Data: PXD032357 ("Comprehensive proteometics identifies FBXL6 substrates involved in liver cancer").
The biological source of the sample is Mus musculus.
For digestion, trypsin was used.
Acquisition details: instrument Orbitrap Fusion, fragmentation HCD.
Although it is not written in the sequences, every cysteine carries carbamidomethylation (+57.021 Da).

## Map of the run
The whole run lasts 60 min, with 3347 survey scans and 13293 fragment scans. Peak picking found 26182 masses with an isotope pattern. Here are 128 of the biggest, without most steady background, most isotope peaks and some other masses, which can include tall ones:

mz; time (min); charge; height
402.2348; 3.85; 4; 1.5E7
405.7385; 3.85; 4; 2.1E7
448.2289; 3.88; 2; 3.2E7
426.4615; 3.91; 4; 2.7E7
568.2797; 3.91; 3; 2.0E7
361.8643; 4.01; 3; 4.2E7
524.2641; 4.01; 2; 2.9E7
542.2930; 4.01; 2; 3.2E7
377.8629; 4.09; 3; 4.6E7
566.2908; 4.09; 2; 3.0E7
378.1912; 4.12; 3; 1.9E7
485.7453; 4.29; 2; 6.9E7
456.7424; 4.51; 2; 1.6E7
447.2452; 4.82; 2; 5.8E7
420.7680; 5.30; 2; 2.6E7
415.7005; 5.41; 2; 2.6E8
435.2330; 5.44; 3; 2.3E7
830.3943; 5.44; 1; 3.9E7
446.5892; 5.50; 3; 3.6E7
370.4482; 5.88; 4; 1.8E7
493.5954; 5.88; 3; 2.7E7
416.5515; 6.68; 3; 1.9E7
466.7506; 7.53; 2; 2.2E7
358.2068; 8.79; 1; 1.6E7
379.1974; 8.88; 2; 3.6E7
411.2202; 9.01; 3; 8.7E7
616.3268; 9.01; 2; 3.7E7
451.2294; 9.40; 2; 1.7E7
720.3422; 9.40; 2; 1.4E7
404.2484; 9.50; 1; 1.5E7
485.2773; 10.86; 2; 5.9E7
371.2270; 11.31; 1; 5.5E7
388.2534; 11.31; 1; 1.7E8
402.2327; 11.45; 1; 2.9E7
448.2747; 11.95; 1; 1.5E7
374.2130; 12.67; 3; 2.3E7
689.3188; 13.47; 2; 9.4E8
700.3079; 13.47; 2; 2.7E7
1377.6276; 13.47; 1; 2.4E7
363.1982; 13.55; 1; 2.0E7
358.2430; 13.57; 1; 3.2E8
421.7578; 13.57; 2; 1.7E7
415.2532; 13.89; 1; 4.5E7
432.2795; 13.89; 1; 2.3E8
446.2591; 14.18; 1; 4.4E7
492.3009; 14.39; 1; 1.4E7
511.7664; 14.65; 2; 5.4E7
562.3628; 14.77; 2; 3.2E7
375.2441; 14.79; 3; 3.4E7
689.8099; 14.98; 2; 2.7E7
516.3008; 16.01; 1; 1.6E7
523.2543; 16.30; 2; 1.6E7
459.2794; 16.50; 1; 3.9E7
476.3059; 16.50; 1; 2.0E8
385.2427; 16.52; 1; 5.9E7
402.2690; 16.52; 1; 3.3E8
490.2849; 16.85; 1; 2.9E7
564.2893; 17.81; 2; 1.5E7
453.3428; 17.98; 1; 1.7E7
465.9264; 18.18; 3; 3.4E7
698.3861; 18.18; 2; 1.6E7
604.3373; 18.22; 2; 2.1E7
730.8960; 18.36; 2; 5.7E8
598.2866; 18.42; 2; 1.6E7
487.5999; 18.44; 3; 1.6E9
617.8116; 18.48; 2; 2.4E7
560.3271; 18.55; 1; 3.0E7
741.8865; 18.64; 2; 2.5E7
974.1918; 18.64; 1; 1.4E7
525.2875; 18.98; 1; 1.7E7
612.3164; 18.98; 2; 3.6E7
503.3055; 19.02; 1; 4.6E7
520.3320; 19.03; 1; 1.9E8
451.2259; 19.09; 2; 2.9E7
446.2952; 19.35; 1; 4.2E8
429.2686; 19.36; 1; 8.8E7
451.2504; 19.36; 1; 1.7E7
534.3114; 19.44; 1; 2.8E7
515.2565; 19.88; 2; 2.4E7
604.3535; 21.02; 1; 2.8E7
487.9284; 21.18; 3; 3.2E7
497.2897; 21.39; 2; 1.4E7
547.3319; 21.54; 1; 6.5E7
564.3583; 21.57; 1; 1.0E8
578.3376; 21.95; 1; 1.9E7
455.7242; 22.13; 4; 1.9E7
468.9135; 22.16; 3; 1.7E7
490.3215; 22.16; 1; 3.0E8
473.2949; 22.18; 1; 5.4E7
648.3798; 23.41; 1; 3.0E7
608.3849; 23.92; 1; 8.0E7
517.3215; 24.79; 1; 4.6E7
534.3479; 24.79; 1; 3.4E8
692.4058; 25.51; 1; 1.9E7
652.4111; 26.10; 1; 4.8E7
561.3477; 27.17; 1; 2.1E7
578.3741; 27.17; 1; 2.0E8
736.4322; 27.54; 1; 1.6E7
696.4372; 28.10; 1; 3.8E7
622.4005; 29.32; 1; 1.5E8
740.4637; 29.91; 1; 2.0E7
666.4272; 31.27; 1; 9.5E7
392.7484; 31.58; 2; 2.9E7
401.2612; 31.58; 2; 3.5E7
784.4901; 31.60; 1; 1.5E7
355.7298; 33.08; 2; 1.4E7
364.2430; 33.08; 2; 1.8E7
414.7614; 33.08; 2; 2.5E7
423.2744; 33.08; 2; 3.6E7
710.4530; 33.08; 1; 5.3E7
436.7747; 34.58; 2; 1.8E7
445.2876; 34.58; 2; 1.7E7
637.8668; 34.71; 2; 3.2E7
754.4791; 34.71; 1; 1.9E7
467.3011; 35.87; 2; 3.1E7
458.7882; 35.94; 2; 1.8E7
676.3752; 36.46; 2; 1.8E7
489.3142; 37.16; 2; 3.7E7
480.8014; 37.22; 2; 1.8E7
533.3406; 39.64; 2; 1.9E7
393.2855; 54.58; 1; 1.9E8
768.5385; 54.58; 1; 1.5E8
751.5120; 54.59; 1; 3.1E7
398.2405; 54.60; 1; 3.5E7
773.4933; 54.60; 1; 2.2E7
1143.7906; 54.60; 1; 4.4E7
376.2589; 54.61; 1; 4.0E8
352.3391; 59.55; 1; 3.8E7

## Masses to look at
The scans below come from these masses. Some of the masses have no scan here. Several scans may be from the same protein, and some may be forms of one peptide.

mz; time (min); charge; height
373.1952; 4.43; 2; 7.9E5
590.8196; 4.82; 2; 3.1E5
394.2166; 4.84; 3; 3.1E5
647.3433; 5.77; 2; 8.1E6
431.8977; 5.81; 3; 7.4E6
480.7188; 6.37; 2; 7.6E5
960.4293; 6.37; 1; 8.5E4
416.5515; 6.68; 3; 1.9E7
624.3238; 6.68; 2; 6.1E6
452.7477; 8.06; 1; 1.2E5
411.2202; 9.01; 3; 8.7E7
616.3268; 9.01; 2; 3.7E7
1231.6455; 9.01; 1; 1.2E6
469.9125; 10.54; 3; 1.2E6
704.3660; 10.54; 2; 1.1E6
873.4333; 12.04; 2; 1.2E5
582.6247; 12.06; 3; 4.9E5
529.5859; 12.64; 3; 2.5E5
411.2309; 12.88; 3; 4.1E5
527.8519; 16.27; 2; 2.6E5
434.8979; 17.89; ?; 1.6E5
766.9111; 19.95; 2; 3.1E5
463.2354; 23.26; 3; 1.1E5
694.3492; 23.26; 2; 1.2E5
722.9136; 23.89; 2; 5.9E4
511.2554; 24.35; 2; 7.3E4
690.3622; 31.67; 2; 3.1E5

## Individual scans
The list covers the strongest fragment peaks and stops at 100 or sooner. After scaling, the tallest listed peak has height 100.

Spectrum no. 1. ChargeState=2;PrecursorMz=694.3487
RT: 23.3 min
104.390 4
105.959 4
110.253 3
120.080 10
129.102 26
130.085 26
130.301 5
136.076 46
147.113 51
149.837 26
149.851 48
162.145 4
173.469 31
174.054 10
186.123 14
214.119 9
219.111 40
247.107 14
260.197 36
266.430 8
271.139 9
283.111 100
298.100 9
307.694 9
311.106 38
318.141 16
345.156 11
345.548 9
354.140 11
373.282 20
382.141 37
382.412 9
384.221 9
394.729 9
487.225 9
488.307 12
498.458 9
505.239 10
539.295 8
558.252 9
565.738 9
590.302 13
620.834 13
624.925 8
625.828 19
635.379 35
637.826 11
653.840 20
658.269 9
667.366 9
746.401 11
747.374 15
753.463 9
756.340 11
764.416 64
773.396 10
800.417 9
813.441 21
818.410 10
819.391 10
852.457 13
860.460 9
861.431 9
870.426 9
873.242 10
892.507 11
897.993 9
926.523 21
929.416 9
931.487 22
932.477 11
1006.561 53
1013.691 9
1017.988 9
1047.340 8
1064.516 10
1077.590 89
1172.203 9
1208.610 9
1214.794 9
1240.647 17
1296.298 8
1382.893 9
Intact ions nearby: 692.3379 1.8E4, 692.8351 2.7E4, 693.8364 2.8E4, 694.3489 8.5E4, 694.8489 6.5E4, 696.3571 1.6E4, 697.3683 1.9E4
Best match: M[Oxidation]YAK[GG]EFDLLK (prob. 99%)
Fragment annotation: 120.080 = imm. F | 129.102 = y1-18 | 130.085 = y1-17 | 136.076 = imm. Y | 147.113 = y1 | 247.107 = b2-64 | 260.197 = y2 | 283.111 = a2 | 311.106 = b2 | 373.282 = y3 | 382.141 = b3 | 488.307 = y4 | 539.295 = y8^2+ | 620.834 = y9^2+ | 635.379 = y5 | 746.401 = y6-18 | 764.416 = y6 | 1006.561 = y7 | 1077.590 = y8 | 1240.647 = y9

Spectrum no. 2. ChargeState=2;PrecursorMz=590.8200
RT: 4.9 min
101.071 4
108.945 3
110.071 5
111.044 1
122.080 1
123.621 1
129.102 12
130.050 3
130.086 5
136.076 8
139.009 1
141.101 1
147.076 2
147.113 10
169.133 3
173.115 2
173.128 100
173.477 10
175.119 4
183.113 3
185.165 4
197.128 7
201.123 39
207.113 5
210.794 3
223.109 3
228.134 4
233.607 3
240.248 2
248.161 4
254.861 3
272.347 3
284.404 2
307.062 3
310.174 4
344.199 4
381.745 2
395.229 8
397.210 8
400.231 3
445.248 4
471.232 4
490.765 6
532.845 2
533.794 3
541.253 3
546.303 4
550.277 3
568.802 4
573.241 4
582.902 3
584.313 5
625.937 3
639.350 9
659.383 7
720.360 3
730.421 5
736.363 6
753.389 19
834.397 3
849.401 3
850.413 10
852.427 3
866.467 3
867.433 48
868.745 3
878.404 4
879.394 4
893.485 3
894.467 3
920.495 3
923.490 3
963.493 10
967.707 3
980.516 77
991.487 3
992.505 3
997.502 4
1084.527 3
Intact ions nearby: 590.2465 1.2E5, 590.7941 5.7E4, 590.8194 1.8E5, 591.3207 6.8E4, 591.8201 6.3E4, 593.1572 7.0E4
Best match: TVINNK[GG]SYK (prob. 99%)
Fragment annotation: 129.102 = y1-18 | 130.086 = y1-17 | 136.076 = imm. Y | 147.113 = y1 | 173.128 = a2 | 183.113 = b2-18 | 201.123 = b2 | 228.134 = int. IN | 310.174 = y2 | 397.210 = y3 | 471.232 = int. NNK[GG] | 490.765 = y7^2+ | 584.313 = int. INNK[GG] | 639.350 = y4 | 736.363 = y5-17 | 753.389 = y5 | 850.413 = y6-17 | 867.433 = y6 | 963.493 = y7-17 | 980.516 = y7

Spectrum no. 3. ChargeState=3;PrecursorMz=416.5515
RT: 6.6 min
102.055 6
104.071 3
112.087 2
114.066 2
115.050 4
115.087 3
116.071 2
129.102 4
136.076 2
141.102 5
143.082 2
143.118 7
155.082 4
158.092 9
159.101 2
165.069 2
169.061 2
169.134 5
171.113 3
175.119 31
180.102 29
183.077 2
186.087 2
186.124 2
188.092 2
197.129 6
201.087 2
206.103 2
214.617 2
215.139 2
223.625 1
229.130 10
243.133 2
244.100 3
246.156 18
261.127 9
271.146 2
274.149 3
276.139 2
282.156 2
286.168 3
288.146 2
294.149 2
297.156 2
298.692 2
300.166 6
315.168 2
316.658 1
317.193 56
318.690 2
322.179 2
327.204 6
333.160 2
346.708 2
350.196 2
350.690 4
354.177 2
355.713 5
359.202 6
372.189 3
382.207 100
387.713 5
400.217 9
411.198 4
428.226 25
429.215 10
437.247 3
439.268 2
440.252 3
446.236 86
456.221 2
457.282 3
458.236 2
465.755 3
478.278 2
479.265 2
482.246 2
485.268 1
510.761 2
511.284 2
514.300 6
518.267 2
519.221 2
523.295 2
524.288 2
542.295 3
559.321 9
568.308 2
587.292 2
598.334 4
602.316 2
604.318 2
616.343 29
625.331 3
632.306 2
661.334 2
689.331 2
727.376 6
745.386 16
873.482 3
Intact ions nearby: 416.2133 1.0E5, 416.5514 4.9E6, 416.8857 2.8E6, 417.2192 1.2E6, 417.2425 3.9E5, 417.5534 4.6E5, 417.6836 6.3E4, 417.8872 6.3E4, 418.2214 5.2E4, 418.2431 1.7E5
Best match: LM[Oxidation]K[GG]EGLEAAR (prob. 99%)
Fragment annotation: 102.055 = imm. E | 112.087 = imm. R-17 | 115.087 = int. AA-28 | 143.082 = int. AA | 143.118 = int. GL-28 | 158.092 = y1-17 | 159.101 = y3^2+ | 171.113 = int. GL | 175.119 = y1 | 183.077 = int. EA-18 | 197.129 = b2-64 | 201.087 = int. EA | 214.617 = y4-18^2+ | 223.625 = y4^2+ | 229.130 = y2-17 | 243.133 = b3-18^2+ | 246.156 = y2 | 261.127 = b2 | 300.166 = y3-17 | 316.658 = b4^2+ | 317.193 = y3 | 354.177 = int. K[GG]E-18 | 372.189 = int. K[GG]E | 428.226 = y4-18 | 429.215 = y4-17 | 439.268 = b3-64 | 446.236 = y4 | 519.221 = int. M[Oxidation]K[GG]E | 542.295 = y5-17 | 559.321 = y5 | 568.308 = b4-64 | 598.334 = y6-18 | 616.343 = y6 | 625.331 = b5-64 | 632.306 = b4 | 661.334 = a5 | 689.331 = b5 | 727.376 = y7-18 | 745.386 = y7

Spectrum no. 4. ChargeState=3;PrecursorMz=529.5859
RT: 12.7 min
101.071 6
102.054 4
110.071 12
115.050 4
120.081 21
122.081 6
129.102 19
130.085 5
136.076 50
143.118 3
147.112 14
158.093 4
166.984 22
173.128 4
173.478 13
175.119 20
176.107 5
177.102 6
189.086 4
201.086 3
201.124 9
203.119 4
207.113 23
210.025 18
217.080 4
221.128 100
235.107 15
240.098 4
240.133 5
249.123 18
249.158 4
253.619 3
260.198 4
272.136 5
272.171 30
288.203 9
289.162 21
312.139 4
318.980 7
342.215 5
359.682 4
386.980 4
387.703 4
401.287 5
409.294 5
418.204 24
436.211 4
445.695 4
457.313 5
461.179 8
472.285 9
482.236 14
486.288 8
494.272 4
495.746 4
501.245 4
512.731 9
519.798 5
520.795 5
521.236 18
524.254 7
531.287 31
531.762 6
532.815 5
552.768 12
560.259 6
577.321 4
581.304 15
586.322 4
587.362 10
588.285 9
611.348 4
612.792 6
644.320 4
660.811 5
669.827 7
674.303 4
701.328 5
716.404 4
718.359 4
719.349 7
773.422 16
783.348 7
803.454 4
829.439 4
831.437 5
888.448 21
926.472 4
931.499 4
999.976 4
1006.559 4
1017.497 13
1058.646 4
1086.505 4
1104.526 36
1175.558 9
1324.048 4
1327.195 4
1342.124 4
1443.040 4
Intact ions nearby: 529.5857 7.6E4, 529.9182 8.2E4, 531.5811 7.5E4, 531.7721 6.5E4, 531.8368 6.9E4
Best match: TFYASEDK[GG]LENR (prob. 99%)
Fragment annotation: 102.054 = imm. E | 120.081 = imm. F | 136.076 = imm. Y | 158.093 = y1-17 | 175.119 = y1 | 189.086 = int. SE-28 | 207.113 = int. YA-28 | 217.080 = int. SE | 221.128 = a2 | 235.107 = int. YA | 249.123 = b2 | 272.136 = y2-17 | 289.162 = y2 | 418.204 = y3 | 436.211 = y6-17^2+ | 531.287 = y4 | 552.768 = y8^2+ | 588.285 = y9^2+ | 660.811 = y10-18^2+ | 773.422 = y5 | 888.448 = y6 | 1017.497 = y7 | 1086.505 = y8-18 | 1104.526 = y8 | 1175.558 = y9

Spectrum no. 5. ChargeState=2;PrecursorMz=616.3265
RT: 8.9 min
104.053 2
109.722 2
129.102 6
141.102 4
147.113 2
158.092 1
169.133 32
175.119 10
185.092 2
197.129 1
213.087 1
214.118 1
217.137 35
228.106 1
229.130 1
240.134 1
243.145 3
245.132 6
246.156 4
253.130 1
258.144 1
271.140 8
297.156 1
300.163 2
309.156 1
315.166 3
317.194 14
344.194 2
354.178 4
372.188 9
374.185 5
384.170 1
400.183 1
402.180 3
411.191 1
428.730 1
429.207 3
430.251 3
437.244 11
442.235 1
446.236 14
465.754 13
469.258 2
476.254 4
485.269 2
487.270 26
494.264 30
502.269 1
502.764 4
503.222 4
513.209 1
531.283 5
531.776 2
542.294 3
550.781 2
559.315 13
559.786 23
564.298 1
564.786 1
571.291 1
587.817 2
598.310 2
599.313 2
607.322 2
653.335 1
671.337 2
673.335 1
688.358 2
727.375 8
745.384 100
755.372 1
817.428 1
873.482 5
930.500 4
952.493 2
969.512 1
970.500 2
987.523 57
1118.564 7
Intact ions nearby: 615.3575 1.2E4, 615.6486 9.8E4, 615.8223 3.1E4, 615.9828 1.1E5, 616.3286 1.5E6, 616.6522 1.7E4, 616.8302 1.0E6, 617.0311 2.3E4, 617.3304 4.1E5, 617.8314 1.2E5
Relative to scan 3, the neutral mass is about 15.99 Da lighter. Shared peaks include scan 3's y1, y2, y3, y4, y5 and y7. Moved by the same mass: scan 3's b2 to 245.132, b5 to 673.335.
Best match: LMK[GG]EGLEAAR (prob. 98%)
Fragment annotation: 104.053 = imm. M | 158.092 = y1-17 | 175.119 = y1 | 217.137 = a2 | 229.130 = y2-17 | 245.132 = b2 | 246.156 = y2 | 300.163 = y3-17 | 317.194 = y3 | 344.194 = int. K[GG]E-28 | 354.178 = int. K[GG]E-18 | 372.188 = int. K[GG]E | 374.185 = int. MK[GG] | 429.207 = y4-17 | 446.236 = y4 | 469.258 = b3-18 | 487.270 = b3 | 494.264 = y8^2+ | 542.294 = y5-17 | 550.781 = y9-18^2+ | 559.315 = y5 | 559.786 = y9^2+ | 599.313 = y6-17 | 607.322 = p-18^2+ | 673.335 = b5 | 727.375 = y7-18 | 745.384 = y7 | 969.512 = y8-18 | 970.500 = y8-17 | 987.523 = y8 | 1118.564 = y9

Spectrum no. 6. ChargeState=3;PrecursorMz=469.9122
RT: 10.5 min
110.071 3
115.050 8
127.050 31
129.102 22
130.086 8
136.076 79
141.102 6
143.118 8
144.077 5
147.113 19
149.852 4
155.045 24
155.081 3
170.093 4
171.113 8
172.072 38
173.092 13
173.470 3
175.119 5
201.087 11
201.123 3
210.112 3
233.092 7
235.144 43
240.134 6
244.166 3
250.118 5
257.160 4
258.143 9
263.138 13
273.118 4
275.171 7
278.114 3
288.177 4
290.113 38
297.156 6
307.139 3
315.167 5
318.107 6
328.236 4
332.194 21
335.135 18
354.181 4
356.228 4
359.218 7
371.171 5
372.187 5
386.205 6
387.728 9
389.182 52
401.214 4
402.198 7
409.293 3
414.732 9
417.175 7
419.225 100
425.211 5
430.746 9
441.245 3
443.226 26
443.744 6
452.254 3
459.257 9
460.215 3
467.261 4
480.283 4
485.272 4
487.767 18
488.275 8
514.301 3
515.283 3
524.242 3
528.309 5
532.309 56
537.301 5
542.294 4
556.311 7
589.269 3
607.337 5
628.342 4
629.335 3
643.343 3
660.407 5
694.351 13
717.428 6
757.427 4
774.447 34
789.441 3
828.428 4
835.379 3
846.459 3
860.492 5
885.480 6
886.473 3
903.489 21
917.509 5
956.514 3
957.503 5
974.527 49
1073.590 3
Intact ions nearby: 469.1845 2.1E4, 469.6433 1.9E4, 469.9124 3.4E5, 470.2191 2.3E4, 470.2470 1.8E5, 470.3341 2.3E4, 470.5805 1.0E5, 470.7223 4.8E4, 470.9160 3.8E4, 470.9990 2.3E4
Best match: GNYVAEK[GG]ISGQK (prob. 99%)
Fragment annotation: 129.102 = y1-18 | 130.086 = y1-17 | 136.076 = imm. Y | 143.118 = int. VA-28 | 144.077 = a2 | 147.113 = y1 | 155.045 = b2-17 | 171.113 = int. VA | 172.072 = b2 | 173.092 = int. AE-28 | 201.087 = int. AE | 201.123 = int. IS | 235.144 = int. YV-28 | 250.118 = int. NY-28 | 257.160 = y2-18 | 258.143 = y2-17 | 263.138 = int. YV | 273.118 = int. SGQ | 275.171 = y2 | 278.114 = int. NY | 307.139 = a3 | 315.167 = y3-17 | 318.107 = b3-17 | 328.236 = int. K[GG]I-28 | 332.194 = y3 | 335.135 = b3 | 356.228 = int. K[GG]I | 372.187 = int. EK[GG] | 386.205 = int. ISGQ | 387.728 = y6^2+ | 401.214 = y4-18 | 402.198 = y4-17 | 417.175 = b4-17 | 419.225 = y4 | 425.211 = int. AEK[GG]-18 | 443.226 = int. AEK[GG] | 467.261 = int. EK[GG]I-18 | 485.272 = int. EK[GG]I | 487.767 = y8^2+ | 514.301 = y5-18 | 515.283 = y5-17 | 532.309 = y5 | 537.301 = y9^2+ | 542.294 = int. VAEK[GG] | 556.311 = int. AEK[GG]I | 757.427 = y6-17 | 774.447 = y6 | 885.480 = y7-18 | 903.489 = y7 | 956.514 = y8-18 | 957.503 = y8-17 | 974.527 = y8 | 1073.590 = y9

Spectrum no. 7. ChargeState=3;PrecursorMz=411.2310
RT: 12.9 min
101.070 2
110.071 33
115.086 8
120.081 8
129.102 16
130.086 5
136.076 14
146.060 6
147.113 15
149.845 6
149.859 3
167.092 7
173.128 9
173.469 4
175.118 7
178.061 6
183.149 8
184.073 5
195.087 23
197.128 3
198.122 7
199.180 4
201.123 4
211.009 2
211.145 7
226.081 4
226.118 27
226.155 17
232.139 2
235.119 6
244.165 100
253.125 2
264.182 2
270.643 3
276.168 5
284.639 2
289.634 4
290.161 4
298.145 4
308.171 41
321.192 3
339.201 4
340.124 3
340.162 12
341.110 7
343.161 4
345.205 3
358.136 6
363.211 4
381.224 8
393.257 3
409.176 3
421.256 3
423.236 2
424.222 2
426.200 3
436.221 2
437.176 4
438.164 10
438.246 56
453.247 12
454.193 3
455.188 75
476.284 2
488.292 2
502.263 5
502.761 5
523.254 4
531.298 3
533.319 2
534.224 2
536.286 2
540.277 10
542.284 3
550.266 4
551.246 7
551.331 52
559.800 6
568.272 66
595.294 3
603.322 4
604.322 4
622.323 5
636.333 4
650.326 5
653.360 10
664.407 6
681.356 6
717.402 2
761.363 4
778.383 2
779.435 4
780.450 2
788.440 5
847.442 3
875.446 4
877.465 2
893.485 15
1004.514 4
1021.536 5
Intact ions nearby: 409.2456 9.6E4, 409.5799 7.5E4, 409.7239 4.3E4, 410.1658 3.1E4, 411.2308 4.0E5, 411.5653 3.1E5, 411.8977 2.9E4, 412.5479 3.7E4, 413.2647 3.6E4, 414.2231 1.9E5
Best match: LPQNDLLGHPK (prob. 60%); IPQNDLLGHPK (prob. 35%)
The sequence fits with Ile and with Leu.
Fragment annotation, assuming the first: 101.070 = imm. Q | 110.071 = imm. H | 129.102 = y1-18 | 130.086 = y1-17 | 147.113 = y1 | 167.092 = int. GH-28 | 183.149 = a2 | 195.087 = int. GH | 198.122 = int. PQ-28 | 211.145 = b2 | 226.118 = int. PQ | 226.155 = y2-18 | 235.119 = int. HP | 244.165 = y2 | 276.168 = y5^2+ | 308.171 = int. LGH | 321.192 = b3-18 | 339.201 = b3 | 340.162 = int. PQN | 343.161 = int. NDL | 358.136 = int. QND | 363.211 = y3-18 | 381.224 = y3 | 421.256 = int. LLGH | 436.221 = b4-17 | 438.246 = y4 | 453.247 = b4 | 455.188 = int. PQND | 502.263 = y9-18^2+ | 502.761 = y9-17^2+ | 540.277 = a5 | 550.266 = b5-18 | 551.246 = b5-17 | 551.331 = y5 | 559.800 = y10^2+ | 568.272 = b5 | 653.360 = a6 | 664.407 = y6 | 681.356 = b6 | 779.435 = y7 | 893.485 = y8 | 1004.514 = y9-17 | 1021.536 = y9

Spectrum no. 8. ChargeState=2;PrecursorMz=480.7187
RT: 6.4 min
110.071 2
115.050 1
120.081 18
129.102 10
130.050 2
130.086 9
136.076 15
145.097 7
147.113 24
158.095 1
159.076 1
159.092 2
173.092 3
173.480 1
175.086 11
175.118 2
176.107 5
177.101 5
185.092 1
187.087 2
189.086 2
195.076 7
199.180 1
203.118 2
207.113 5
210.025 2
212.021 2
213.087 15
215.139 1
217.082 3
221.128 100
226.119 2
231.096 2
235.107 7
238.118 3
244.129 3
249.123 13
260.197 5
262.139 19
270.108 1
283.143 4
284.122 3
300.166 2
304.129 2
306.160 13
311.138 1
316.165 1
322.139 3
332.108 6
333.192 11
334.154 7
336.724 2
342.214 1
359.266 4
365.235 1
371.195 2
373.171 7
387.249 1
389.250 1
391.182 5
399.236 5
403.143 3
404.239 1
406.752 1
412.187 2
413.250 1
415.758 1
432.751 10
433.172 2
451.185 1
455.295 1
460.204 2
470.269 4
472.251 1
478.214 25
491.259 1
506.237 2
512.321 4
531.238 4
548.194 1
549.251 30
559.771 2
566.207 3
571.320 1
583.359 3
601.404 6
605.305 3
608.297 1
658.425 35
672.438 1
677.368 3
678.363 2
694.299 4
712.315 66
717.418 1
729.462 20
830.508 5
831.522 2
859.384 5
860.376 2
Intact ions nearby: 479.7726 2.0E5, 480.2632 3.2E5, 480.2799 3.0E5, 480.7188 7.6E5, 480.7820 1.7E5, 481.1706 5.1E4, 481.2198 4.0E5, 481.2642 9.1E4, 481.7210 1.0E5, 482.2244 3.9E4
Relative to scan 4, this peptide measures about 626.31 Da lighter. The peaks in common include scan 4's b2. Moved by the same mass: scan 4's y5 to 147.113 (y1 here), y6 to 262.139 (y2 here), y7 to 391.182 (y3 here), y8 to 478.214 (y4 here), y9 to 549.251 (y5 here).
Best match: TFYASEDK (prob. 99%)
Fragment annotation: 120.081 = imm. F | 129.102 = y1-18 | 130.086 = y1-17 | 136.076 = imm. Y | 147.113 = y1 | 159.076 = int. AS | 189.086 = int. SE-28 | 207.113 = int. YA-28 | 217.082 = int. SE | 221.128 = a2 | 231.096 = y4-17^2+ | 235.107 = int. YA | 244.129 = y2-18 | 249.123 = b2 | 262.139 = y2 | 283.143 = int. FY-28 | 304.129 = int. YAS-18 | 311.138 = int. FY | 322.139 = int. YAS | 332.108 = int. SED | 373.171 = y3-18 | 391.182 = y3 | 403.143 = int. ASED | 412.187 = b3 | 451.185 = int. YASE | 460.204 = y4-18 | 478.214 = y4 | 531.238 = y5-18 | 549.251 = y5 | 694.299 = y6-18 | 712.315 = y6 | 859.384 = y7

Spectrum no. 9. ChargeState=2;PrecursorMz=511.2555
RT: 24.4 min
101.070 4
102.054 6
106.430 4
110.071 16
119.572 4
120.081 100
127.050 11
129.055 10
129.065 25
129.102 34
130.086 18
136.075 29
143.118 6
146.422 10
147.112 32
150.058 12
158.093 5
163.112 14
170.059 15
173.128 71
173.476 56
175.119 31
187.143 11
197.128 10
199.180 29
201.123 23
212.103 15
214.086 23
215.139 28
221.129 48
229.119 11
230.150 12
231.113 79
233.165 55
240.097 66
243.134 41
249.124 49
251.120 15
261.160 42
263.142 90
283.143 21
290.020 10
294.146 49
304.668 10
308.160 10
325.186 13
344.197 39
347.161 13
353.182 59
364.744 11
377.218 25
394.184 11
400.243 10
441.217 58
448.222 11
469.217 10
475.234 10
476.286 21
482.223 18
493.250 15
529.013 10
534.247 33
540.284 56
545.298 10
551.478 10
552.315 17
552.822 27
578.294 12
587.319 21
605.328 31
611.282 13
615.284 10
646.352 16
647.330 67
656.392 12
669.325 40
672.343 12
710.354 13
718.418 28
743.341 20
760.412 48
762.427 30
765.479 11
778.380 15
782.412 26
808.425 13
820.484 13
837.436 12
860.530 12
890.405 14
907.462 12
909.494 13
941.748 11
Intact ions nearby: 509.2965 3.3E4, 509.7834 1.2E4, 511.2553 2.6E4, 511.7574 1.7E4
Best match: [Gln->pyro-Glu]-QQLEVFM[Oxidation]K (prob. 99%)
Fragment annotation: 101.070 = imm. Q | 102.054 = imm. E | 120.081 = imm. F | 129.102 = y1-18 | 130.086 = y1-17 | 147.112 = y1 | 212.103 = a2 | 230.150 = y2-64 | 240.097 = b2 | 294.146 = y2 | 325.186 = a3 | 353.182 = b3 | 377.218 = y3-64 | 441.217 = y3 | 476.286 = y4-64 | 482.223 = b4 | 540.284 = y4 | 605.328 = y5-64 | 669.325 = y5 | 710.354 = b6-18 | 782.412 = y6

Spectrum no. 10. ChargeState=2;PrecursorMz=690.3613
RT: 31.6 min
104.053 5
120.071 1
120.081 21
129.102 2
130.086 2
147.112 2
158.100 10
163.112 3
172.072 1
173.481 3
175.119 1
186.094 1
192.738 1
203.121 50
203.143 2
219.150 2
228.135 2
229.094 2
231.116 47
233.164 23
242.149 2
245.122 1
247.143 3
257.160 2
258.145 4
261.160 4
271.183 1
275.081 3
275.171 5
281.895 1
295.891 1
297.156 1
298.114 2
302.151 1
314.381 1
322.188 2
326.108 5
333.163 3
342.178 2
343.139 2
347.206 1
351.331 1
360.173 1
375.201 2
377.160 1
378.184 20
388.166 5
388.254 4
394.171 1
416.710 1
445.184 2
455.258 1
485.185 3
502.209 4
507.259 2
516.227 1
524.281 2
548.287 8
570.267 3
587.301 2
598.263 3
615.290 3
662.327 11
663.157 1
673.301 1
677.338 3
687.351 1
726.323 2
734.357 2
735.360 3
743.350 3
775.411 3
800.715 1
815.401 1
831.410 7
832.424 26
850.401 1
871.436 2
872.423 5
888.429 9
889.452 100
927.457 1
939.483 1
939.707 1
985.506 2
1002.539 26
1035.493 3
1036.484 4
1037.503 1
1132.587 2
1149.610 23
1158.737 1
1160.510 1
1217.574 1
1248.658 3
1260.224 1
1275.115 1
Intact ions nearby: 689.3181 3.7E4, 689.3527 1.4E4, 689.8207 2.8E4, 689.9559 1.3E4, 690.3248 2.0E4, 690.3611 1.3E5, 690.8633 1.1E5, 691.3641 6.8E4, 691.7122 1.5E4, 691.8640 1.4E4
Best match: MVFIGGINCLQK (prob. 99%)
Fragment annotation: 104.053 = imm. M | 120.081 = imm. F | 129.102 = y1-18 | 130.086 = y1-17 | 147.112 = y1 | 203.121 = a2 | 219.150 = int. VF-28 | 228.135 = int. IN | 231.116 = b2 | 233.164 = int. FI-28 | 242.149 = int. LQ | 247.143 = int. VF | 257.160 = y2-18 | 258.145 = y2-17 | 261.160 = int. FI | 275.081 = int. NC | 275.171 = y2 | 342.178 = int. GGIN | 360.173 = b3-18 | 375.201 = int. FIGG | 378.184 = b3 | 388.166 = int. INC | 388.254 = y3 | 445.184 = int. GINC | 548.287 = b5 | 587.301 = b6-18 | 662.327 = y5 | 775.411 = y6 | 872.423 = y8-17 | 889.452 = y8 | 985.506 = y9-17 | 1002.539 = y9 | 1132.587 = y10-17 | 1149.610 = y10

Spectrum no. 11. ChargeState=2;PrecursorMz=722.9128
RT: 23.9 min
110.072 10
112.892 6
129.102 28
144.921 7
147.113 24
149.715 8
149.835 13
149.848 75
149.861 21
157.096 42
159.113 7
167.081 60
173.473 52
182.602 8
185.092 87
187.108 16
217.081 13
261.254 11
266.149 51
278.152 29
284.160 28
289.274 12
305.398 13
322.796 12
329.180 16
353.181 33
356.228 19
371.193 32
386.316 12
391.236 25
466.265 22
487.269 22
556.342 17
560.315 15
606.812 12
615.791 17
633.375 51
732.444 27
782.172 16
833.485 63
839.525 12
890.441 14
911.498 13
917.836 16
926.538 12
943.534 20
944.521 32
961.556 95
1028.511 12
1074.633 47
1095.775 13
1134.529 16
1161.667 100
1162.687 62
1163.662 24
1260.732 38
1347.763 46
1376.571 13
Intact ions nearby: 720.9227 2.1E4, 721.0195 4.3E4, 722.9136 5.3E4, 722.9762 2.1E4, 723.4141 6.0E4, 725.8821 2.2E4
Best match: PSVSLQTVK[GG]LMK (prob. 99%)
Fragment annotation: 129.102 = y1-18 | 147.113 = y1 | 157.096 = a2 | 159.113 = int. SV-28 | 167.081 = b2-18 | 185.092 = b2 | 187.108 = int. SV | 266.149 = b3-18 | 278.152 = y2 | 284.160 = b3 | 329.180 = int. SLQ | 353.181 = b4-18 | 356.228 = int. K[GG]L | 371.193 = b4 | 391.236 = y3 | 466.265 = b5-18 | 487.269 = int. K[GG]LM | 556.342 = int. TVK[GG]L | 633.375 = y4 | 732.444 = y5 | 833.485 = y6 | 943.534 = y7-18 | 944.521 = y7-17 | 961.556 = y7 | 1074.633 = y8 | 1161.667 = y9 | 1260.732 = y10 | 1347.763 = y11

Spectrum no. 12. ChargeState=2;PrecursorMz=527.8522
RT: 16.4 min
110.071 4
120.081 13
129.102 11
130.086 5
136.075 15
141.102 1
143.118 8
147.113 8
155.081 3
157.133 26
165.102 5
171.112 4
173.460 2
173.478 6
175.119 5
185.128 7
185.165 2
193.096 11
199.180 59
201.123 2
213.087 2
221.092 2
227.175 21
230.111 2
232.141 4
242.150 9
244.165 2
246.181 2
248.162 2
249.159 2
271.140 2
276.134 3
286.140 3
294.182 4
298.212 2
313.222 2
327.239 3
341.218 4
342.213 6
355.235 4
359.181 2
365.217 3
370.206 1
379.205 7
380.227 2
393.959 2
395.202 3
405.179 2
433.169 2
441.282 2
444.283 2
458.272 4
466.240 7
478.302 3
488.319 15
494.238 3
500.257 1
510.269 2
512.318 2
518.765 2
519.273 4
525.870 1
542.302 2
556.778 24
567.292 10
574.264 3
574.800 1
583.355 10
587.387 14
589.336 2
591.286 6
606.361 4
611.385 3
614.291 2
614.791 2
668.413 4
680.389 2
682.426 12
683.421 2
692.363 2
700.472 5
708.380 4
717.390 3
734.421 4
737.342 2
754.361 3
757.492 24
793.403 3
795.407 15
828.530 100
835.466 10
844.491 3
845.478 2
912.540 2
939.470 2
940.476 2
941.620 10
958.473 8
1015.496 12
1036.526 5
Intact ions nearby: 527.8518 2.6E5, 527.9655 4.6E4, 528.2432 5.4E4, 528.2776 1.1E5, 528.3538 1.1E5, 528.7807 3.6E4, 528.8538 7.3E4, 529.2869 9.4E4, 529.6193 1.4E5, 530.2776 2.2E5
Best match: IIAGLVK[GG]VK (prob. 99%)
Fragment annotation: 129.102 = y1-18 | 130.086 = y1-17 | 143.118 = int. GL-28 | 147.113 = y1 | 157.133 = int. IA-28 | 171.112 = int. GL | 185.128 = int. IA | 199.180 = a2 | 227.175 = b2 | 242.150 = int. IAG | 246.181 = y2 | 298.212 = b3 | 327.239 = a4 | 341.218 = int. AGLV | 342.213 = int. VK[GG] | 355.235 = b4 | 441.282 = int. VK[GG]V | 488.319 = y3 | 512.318 = int. GLVK[GG] | 587.387 = y4 | 700.472 = y5 | 757.492 = y6 | 828.530 = y7 | 941.620 = y8

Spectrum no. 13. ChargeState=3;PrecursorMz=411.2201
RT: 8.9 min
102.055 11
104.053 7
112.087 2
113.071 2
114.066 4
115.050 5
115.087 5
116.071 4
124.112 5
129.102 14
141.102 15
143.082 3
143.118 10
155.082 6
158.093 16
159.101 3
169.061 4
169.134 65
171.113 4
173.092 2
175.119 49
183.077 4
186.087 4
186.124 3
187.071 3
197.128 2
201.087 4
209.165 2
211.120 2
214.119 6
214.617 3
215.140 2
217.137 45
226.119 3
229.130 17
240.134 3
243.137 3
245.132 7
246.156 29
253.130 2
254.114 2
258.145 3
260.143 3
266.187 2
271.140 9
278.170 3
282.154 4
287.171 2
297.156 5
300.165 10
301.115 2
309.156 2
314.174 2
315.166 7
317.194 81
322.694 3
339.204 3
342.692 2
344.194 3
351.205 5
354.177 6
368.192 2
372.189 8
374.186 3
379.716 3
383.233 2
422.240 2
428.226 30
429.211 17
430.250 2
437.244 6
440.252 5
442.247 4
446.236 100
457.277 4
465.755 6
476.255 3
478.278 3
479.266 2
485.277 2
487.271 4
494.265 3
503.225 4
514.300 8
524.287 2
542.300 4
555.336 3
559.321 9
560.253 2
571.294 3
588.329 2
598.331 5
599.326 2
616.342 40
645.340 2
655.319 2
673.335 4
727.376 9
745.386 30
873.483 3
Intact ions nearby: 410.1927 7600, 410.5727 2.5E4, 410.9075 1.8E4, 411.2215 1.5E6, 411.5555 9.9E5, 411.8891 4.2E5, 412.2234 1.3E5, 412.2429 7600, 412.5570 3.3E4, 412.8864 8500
The same neutral mass as scan 5, at another charge and at about the same time. Recurring here: scan 5's b5, y1, y2, y3, y4, y5, y7 and y8^2+.
Best match: LMK[GG]EGLEAAR (prob. 99%)
Fragment annotation: 102.055 = imm. E | 104.053 = imm. M | 112.087 = imm. R-17 | 115.087 = int. AA-28 | 143.082 = int. AA | 143.118 = int. GL-28 | 158.093 = y1-17 | 159.101 = y3^2+ | 169.061 = int. EG-18 | 171.113 = int. GL | 173.092 = int. EA-28 | 175.119 = y1 | 183.077 = int. EA-18 | 187.071 = int. EG | 201.087 = int. EA | 214.617 = y4-18^2+ | 217.137 = a2 | 229.130 = y2-17 | 245.132 = b2 | 246.156 = y2 | 300.165 = y3-17 | 314.174 = int. LEA | 317.194 = y3 | 344.194 = int. K[GG]E-28 | 354.177 = int. K[GG]E-18 | 372.189 = int. K[GG]E | 374.186 = int. MK[GG] | 428.226 = y4-18 | 429.211 = y4-17 | 446.236 = y4 | 487.271 = b3 | 494.265 = y8^2+ | 503.225 = int. MK[GG]E | 542.300 = y5-17 | 559.321 = y5 | 560.253 = int. MK[GG]EG | 598.331 = y6-18 | 616.342 = y6 | 645.340 = a5 | 655.319 = b5-18 | 673.335 = b5 | 727.376 = y7-18 | 745.386 = y7

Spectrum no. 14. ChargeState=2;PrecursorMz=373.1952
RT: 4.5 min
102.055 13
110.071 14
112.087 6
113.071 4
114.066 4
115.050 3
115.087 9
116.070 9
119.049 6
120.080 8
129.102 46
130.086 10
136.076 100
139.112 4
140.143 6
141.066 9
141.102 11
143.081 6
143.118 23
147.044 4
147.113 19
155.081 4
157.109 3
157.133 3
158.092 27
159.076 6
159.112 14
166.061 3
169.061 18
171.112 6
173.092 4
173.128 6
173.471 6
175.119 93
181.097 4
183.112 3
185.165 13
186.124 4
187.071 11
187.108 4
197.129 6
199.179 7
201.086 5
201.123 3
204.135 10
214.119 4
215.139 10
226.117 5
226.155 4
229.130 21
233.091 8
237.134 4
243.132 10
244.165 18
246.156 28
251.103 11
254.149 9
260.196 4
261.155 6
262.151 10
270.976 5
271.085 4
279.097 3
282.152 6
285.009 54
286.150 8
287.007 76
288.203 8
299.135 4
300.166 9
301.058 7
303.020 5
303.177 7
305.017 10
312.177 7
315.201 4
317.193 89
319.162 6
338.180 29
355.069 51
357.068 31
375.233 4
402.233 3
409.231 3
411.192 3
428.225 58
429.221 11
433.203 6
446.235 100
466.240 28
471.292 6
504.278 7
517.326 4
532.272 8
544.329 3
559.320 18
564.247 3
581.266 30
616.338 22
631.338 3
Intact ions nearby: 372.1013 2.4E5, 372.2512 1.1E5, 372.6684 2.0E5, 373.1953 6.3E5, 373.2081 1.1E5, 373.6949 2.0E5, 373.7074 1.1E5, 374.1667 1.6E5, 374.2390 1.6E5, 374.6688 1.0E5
Against scan 5, the neutral mass is about 486.26 Da lighter. The peaks in common include that scan's y1, y2, y3, y4 and y5. Shifted by that mass: that scan's b5 to 187.071 (b2 here).
Best match: EGLEAAR (prob. 99%)
Fragment annotation: 102.055 = a1 | 112.087 = imm. R-17 | 157.109 = y1-18 | 158.092 = y1-17 | 159.076 = a2 | 169.061 = b2-18 | 175.119 = y1 | 187.071 = b2 | 229.130 = y2-17 | 246.156 = y2 | 300.166 = y3-17 | 317.193 = y3 | 428.225 = y4-18 | 446.235 = y4 | 559.320 = y5 | 616.338 = y6

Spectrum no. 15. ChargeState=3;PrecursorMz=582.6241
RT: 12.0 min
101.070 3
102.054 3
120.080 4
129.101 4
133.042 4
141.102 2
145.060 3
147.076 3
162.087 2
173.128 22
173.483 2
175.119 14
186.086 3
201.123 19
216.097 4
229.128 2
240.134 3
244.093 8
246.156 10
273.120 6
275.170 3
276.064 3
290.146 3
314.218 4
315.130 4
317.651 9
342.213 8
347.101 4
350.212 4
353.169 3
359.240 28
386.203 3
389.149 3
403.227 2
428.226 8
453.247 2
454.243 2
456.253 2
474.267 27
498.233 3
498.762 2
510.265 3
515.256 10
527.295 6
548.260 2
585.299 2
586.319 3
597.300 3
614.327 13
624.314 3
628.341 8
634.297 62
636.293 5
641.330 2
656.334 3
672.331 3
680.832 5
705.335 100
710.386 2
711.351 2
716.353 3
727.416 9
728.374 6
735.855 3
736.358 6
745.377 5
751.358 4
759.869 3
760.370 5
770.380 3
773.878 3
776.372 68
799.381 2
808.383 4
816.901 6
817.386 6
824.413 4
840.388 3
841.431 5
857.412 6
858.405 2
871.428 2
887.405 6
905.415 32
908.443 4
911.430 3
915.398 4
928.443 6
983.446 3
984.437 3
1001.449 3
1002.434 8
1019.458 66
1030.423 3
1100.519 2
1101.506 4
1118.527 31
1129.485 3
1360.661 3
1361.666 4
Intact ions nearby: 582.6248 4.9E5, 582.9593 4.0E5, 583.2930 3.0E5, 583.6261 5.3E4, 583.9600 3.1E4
Best match: ISGQK[GG]VNEAACDIAR (prob. 99%)
Fragment annotation: 101.070 = imm. Q | 102.054 = imm. E | 133.042 = imm. C(cam) | 145.060 = int. SG | 173.128 = a2 | 175.119 = y1 | 186.086 = int. GQ | 201.123 = b2 | 216.097 = int. NE-28 | 229.128 = y2-17 | 240.134 = b3-18 | 244.093 = int. NE | 246.156 = y2 | 273.120 = int. SGQ | 276.064 = int. CD | 315.130 = int. NEA | 317.651 = y5^2+ | 342.213 = y3-17 | 347.101 = int. ACD | 353.169 = y6^2+ | 359.240 = y3 | 386.203 = b4 | 389.149 = int. CDI | 428.226 = int. GQK[GG] | 456.253 = y4-18 | 474.267 = y4 | 515.256 = int. SGQK[GG] | 527.295 = int. GQK[GG]V | 585.299 = int. K[GG]VNE | 628.341 = b5 | 634.297 = y5 | 680.832 = y11^2+ | 705.335 = y6 | 710.386 = b6-17 | 727.416 = b6 | 735.855 = y12-18^2+ | 736.358 = y12-17^2+ | 776.372 = y7 | 808.383 = y14-17^2+ | 887.405 = y8-18 | 905.415 = y8 | 1001.449 = y9-18 | 1002.434 = y9-17 | 1019.458 = y9 | 1100.519 = y10-18 | 1101.506 = y10-17 | 1118.527 = y10 | 1360.661 = y11 | 1361.666 = y11 isotope

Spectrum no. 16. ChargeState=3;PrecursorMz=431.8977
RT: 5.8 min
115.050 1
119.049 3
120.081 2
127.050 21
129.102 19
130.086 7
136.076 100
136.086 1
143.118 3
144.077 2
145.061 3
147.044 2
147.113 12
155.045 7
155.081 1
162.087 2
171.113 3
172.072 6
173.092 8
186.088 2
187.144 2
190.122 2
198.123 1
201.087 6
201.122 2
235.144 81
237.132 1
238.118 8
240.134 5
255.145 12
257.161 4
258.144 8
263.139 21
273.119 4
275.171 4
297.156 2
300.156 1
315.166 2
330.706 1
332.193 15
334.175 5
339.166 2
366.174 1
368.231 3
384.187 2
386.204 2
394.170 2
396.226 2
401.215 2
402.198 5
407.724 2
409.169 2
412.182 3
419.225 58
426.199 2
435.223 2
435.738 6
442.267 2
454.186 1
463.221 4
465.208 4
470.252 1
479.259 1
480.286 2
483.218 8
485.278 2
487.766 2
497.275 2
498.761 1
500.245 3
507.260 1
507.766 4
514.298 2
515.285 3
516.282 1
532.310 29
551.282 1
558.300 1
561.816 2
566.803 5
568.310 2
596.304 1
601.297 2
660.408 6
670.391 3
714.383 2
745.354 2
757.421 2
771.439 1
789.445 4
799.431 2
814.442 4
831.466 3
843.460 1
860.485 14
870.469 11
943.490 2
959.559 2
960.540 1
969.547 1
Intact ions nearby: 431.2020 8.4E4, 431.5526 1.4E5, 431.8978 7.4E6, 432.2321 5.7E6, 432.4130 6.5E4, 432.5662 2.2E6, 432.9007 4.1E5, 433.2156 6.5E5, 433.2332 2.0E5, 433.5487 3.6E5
Against scan 6, this peptide measures about 114.04 Da lighter. Recurring here: that scan's b2, y1, y2, y3, y4 and y5. Shifted by that mass, divided by the ion's charge: scan 6's y6 to 660.408, y6^2+ to 330.706, y7 to 789.445, y8 to 860.485, y9 to 959.559.
Best match: GNYVAEKISGQK (prob. 99%)
Fragment annotation: 127.050 = int. SG-18 | 129.102 = y1-18 | 130.086 = y1-17 | 136.076 = imm. Y | 143.118 = int. VA-28 | 144.077 = a2 | 145.061 = int. SG | 147.113 = y1 | 155.045 = b2-17 | 171.113 = int. VA | 172.072 = b2 | 173.092 = int. AE-28 | 186.088 = int. GQ | 201.087 = int. AE | 201.122 = int. IS | 235.144 = int. YV-28 | 257.161 = y2-18 | 258.144 = y2-17 | 263.139 = int. YV | 273.119 = int. SGQ | 275.171 = y2 | 300.156 = int. VAE | 315.166 = y3-17 | 330.706 = y6^2+ | 332.193 = y3 | 334.175 = int. YVA | 386.204 = int. ISGQ | 401.215 = y4-18 | 402.198 = y4-17 | 419.225 = y4 | 442.267 = int. AEKI | 463.221 = int. YVAE | 514.298 = y5-18 | 515.285 = y5-17 | 532.310 = y5 | 561.816 = y10^2+ | 660.408 = y6 | 745.354 = b7-17 | 771.439 = y7-18 | 789.445 = y7 | 843.460 = y8-17 | 860.485 = y8 | 959.559 = y9

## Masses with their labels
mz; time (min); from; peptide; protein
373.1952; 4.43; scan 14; EGLEAAR; Bhmt (or a close relative)
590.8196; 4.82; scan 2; TVINNK[GG]SYK; Ugt1a1 (or a close relative)
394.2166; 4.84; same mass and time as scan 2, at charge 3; TVINNK[GG]SYK; Ugt1a1 (or a close relative)
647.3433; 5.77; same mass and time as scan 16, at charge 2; GNYVAEKISGQK; Bhmt
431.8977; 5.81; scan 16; GNYVAEKISGQK; Bhmt
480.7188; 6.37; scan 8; TFYASEDK; Bhmt
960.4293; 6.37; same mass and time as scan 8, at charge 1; TFYASEDK; Bhmt
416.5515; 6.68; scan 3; LM[Oxidation]K[GG]EGLEAAR; Bhmt
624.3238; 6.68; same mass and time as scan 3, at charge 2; LM[Oxidation]K[GG]EGLEAAR; Bhmt
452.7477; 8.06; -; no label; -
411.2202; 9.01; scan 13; LMK[GG]EGLEAAR; Bhmt
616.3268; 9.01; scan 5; LMK[GG]EGLEAAR; Bhmt
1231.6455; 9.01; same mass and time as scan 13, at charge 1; LMK[GG]EGLEAAR; Bhmt
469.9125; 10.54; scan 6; GNYVAEK[GG]ISGQK; Bhmt
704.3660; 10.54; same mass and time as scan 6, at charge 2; GNYVAEK[GG]ISGQK; Bhmt
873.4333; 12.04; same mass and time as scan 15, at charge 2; ISGQK[GG]VNEAACDIAR; Bhmt
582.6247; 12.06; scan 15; ISGQK[GG]VNEAACDIAR; Bhmt
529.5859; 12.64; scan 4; TFYASEDK[GG]LENR; Bhmt
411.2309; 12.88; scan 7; LPQNDLLGHPK (I or L uncertain); Ugt1a1 (or a close relative)
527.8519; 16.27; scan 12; IIAGLVK[GG]VK; Fmo5
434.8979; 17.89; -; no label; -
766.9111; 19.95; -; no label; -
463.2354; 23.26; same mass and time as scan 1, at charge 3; M[Oxidation]YAK[GG]EFDLLK; Fmo5
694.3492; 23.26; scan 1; M[Oxidation]YAK[GG]EFDLLK; Fmo5
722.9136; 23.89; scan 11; PSVSLQTVK[GG]LMK; Bhmt
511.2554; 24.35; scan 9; [Gln->pyro-Glu]-QQLEVFM[Oxidation]K; Bhmt
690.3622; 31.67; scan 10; MVFIGGINCLQK; Ugt1a1 (or a close relative)

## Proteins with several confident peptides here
- Scans 1 and 12: 2 peptides of Flavin-containing monooxygenase 5 (Fmo5, P97872). These scans cover residues 94-103 and 293-301 of its 533 residues.
- Scans 2, 7 and 10: 3 peptides of UDP-glucuronosyltransferase 1A1 (Ugt1a1, Q63886). These scans cover residues 274-285, 357-367 and 431-439 of its 535 residues. Each could also come from a close relative.
- Scans 3, 4, 5, 6, 8, 9, 11, 13, 14, 15 and 16: 8 peptides of Betaine--homocysteine S-methyltransferase 1 (Bhmt, O35490). These scans cover residues 75-108, 143-150 and 221-239 of its 407 residues. 1 of the peptides could also come from a close relative.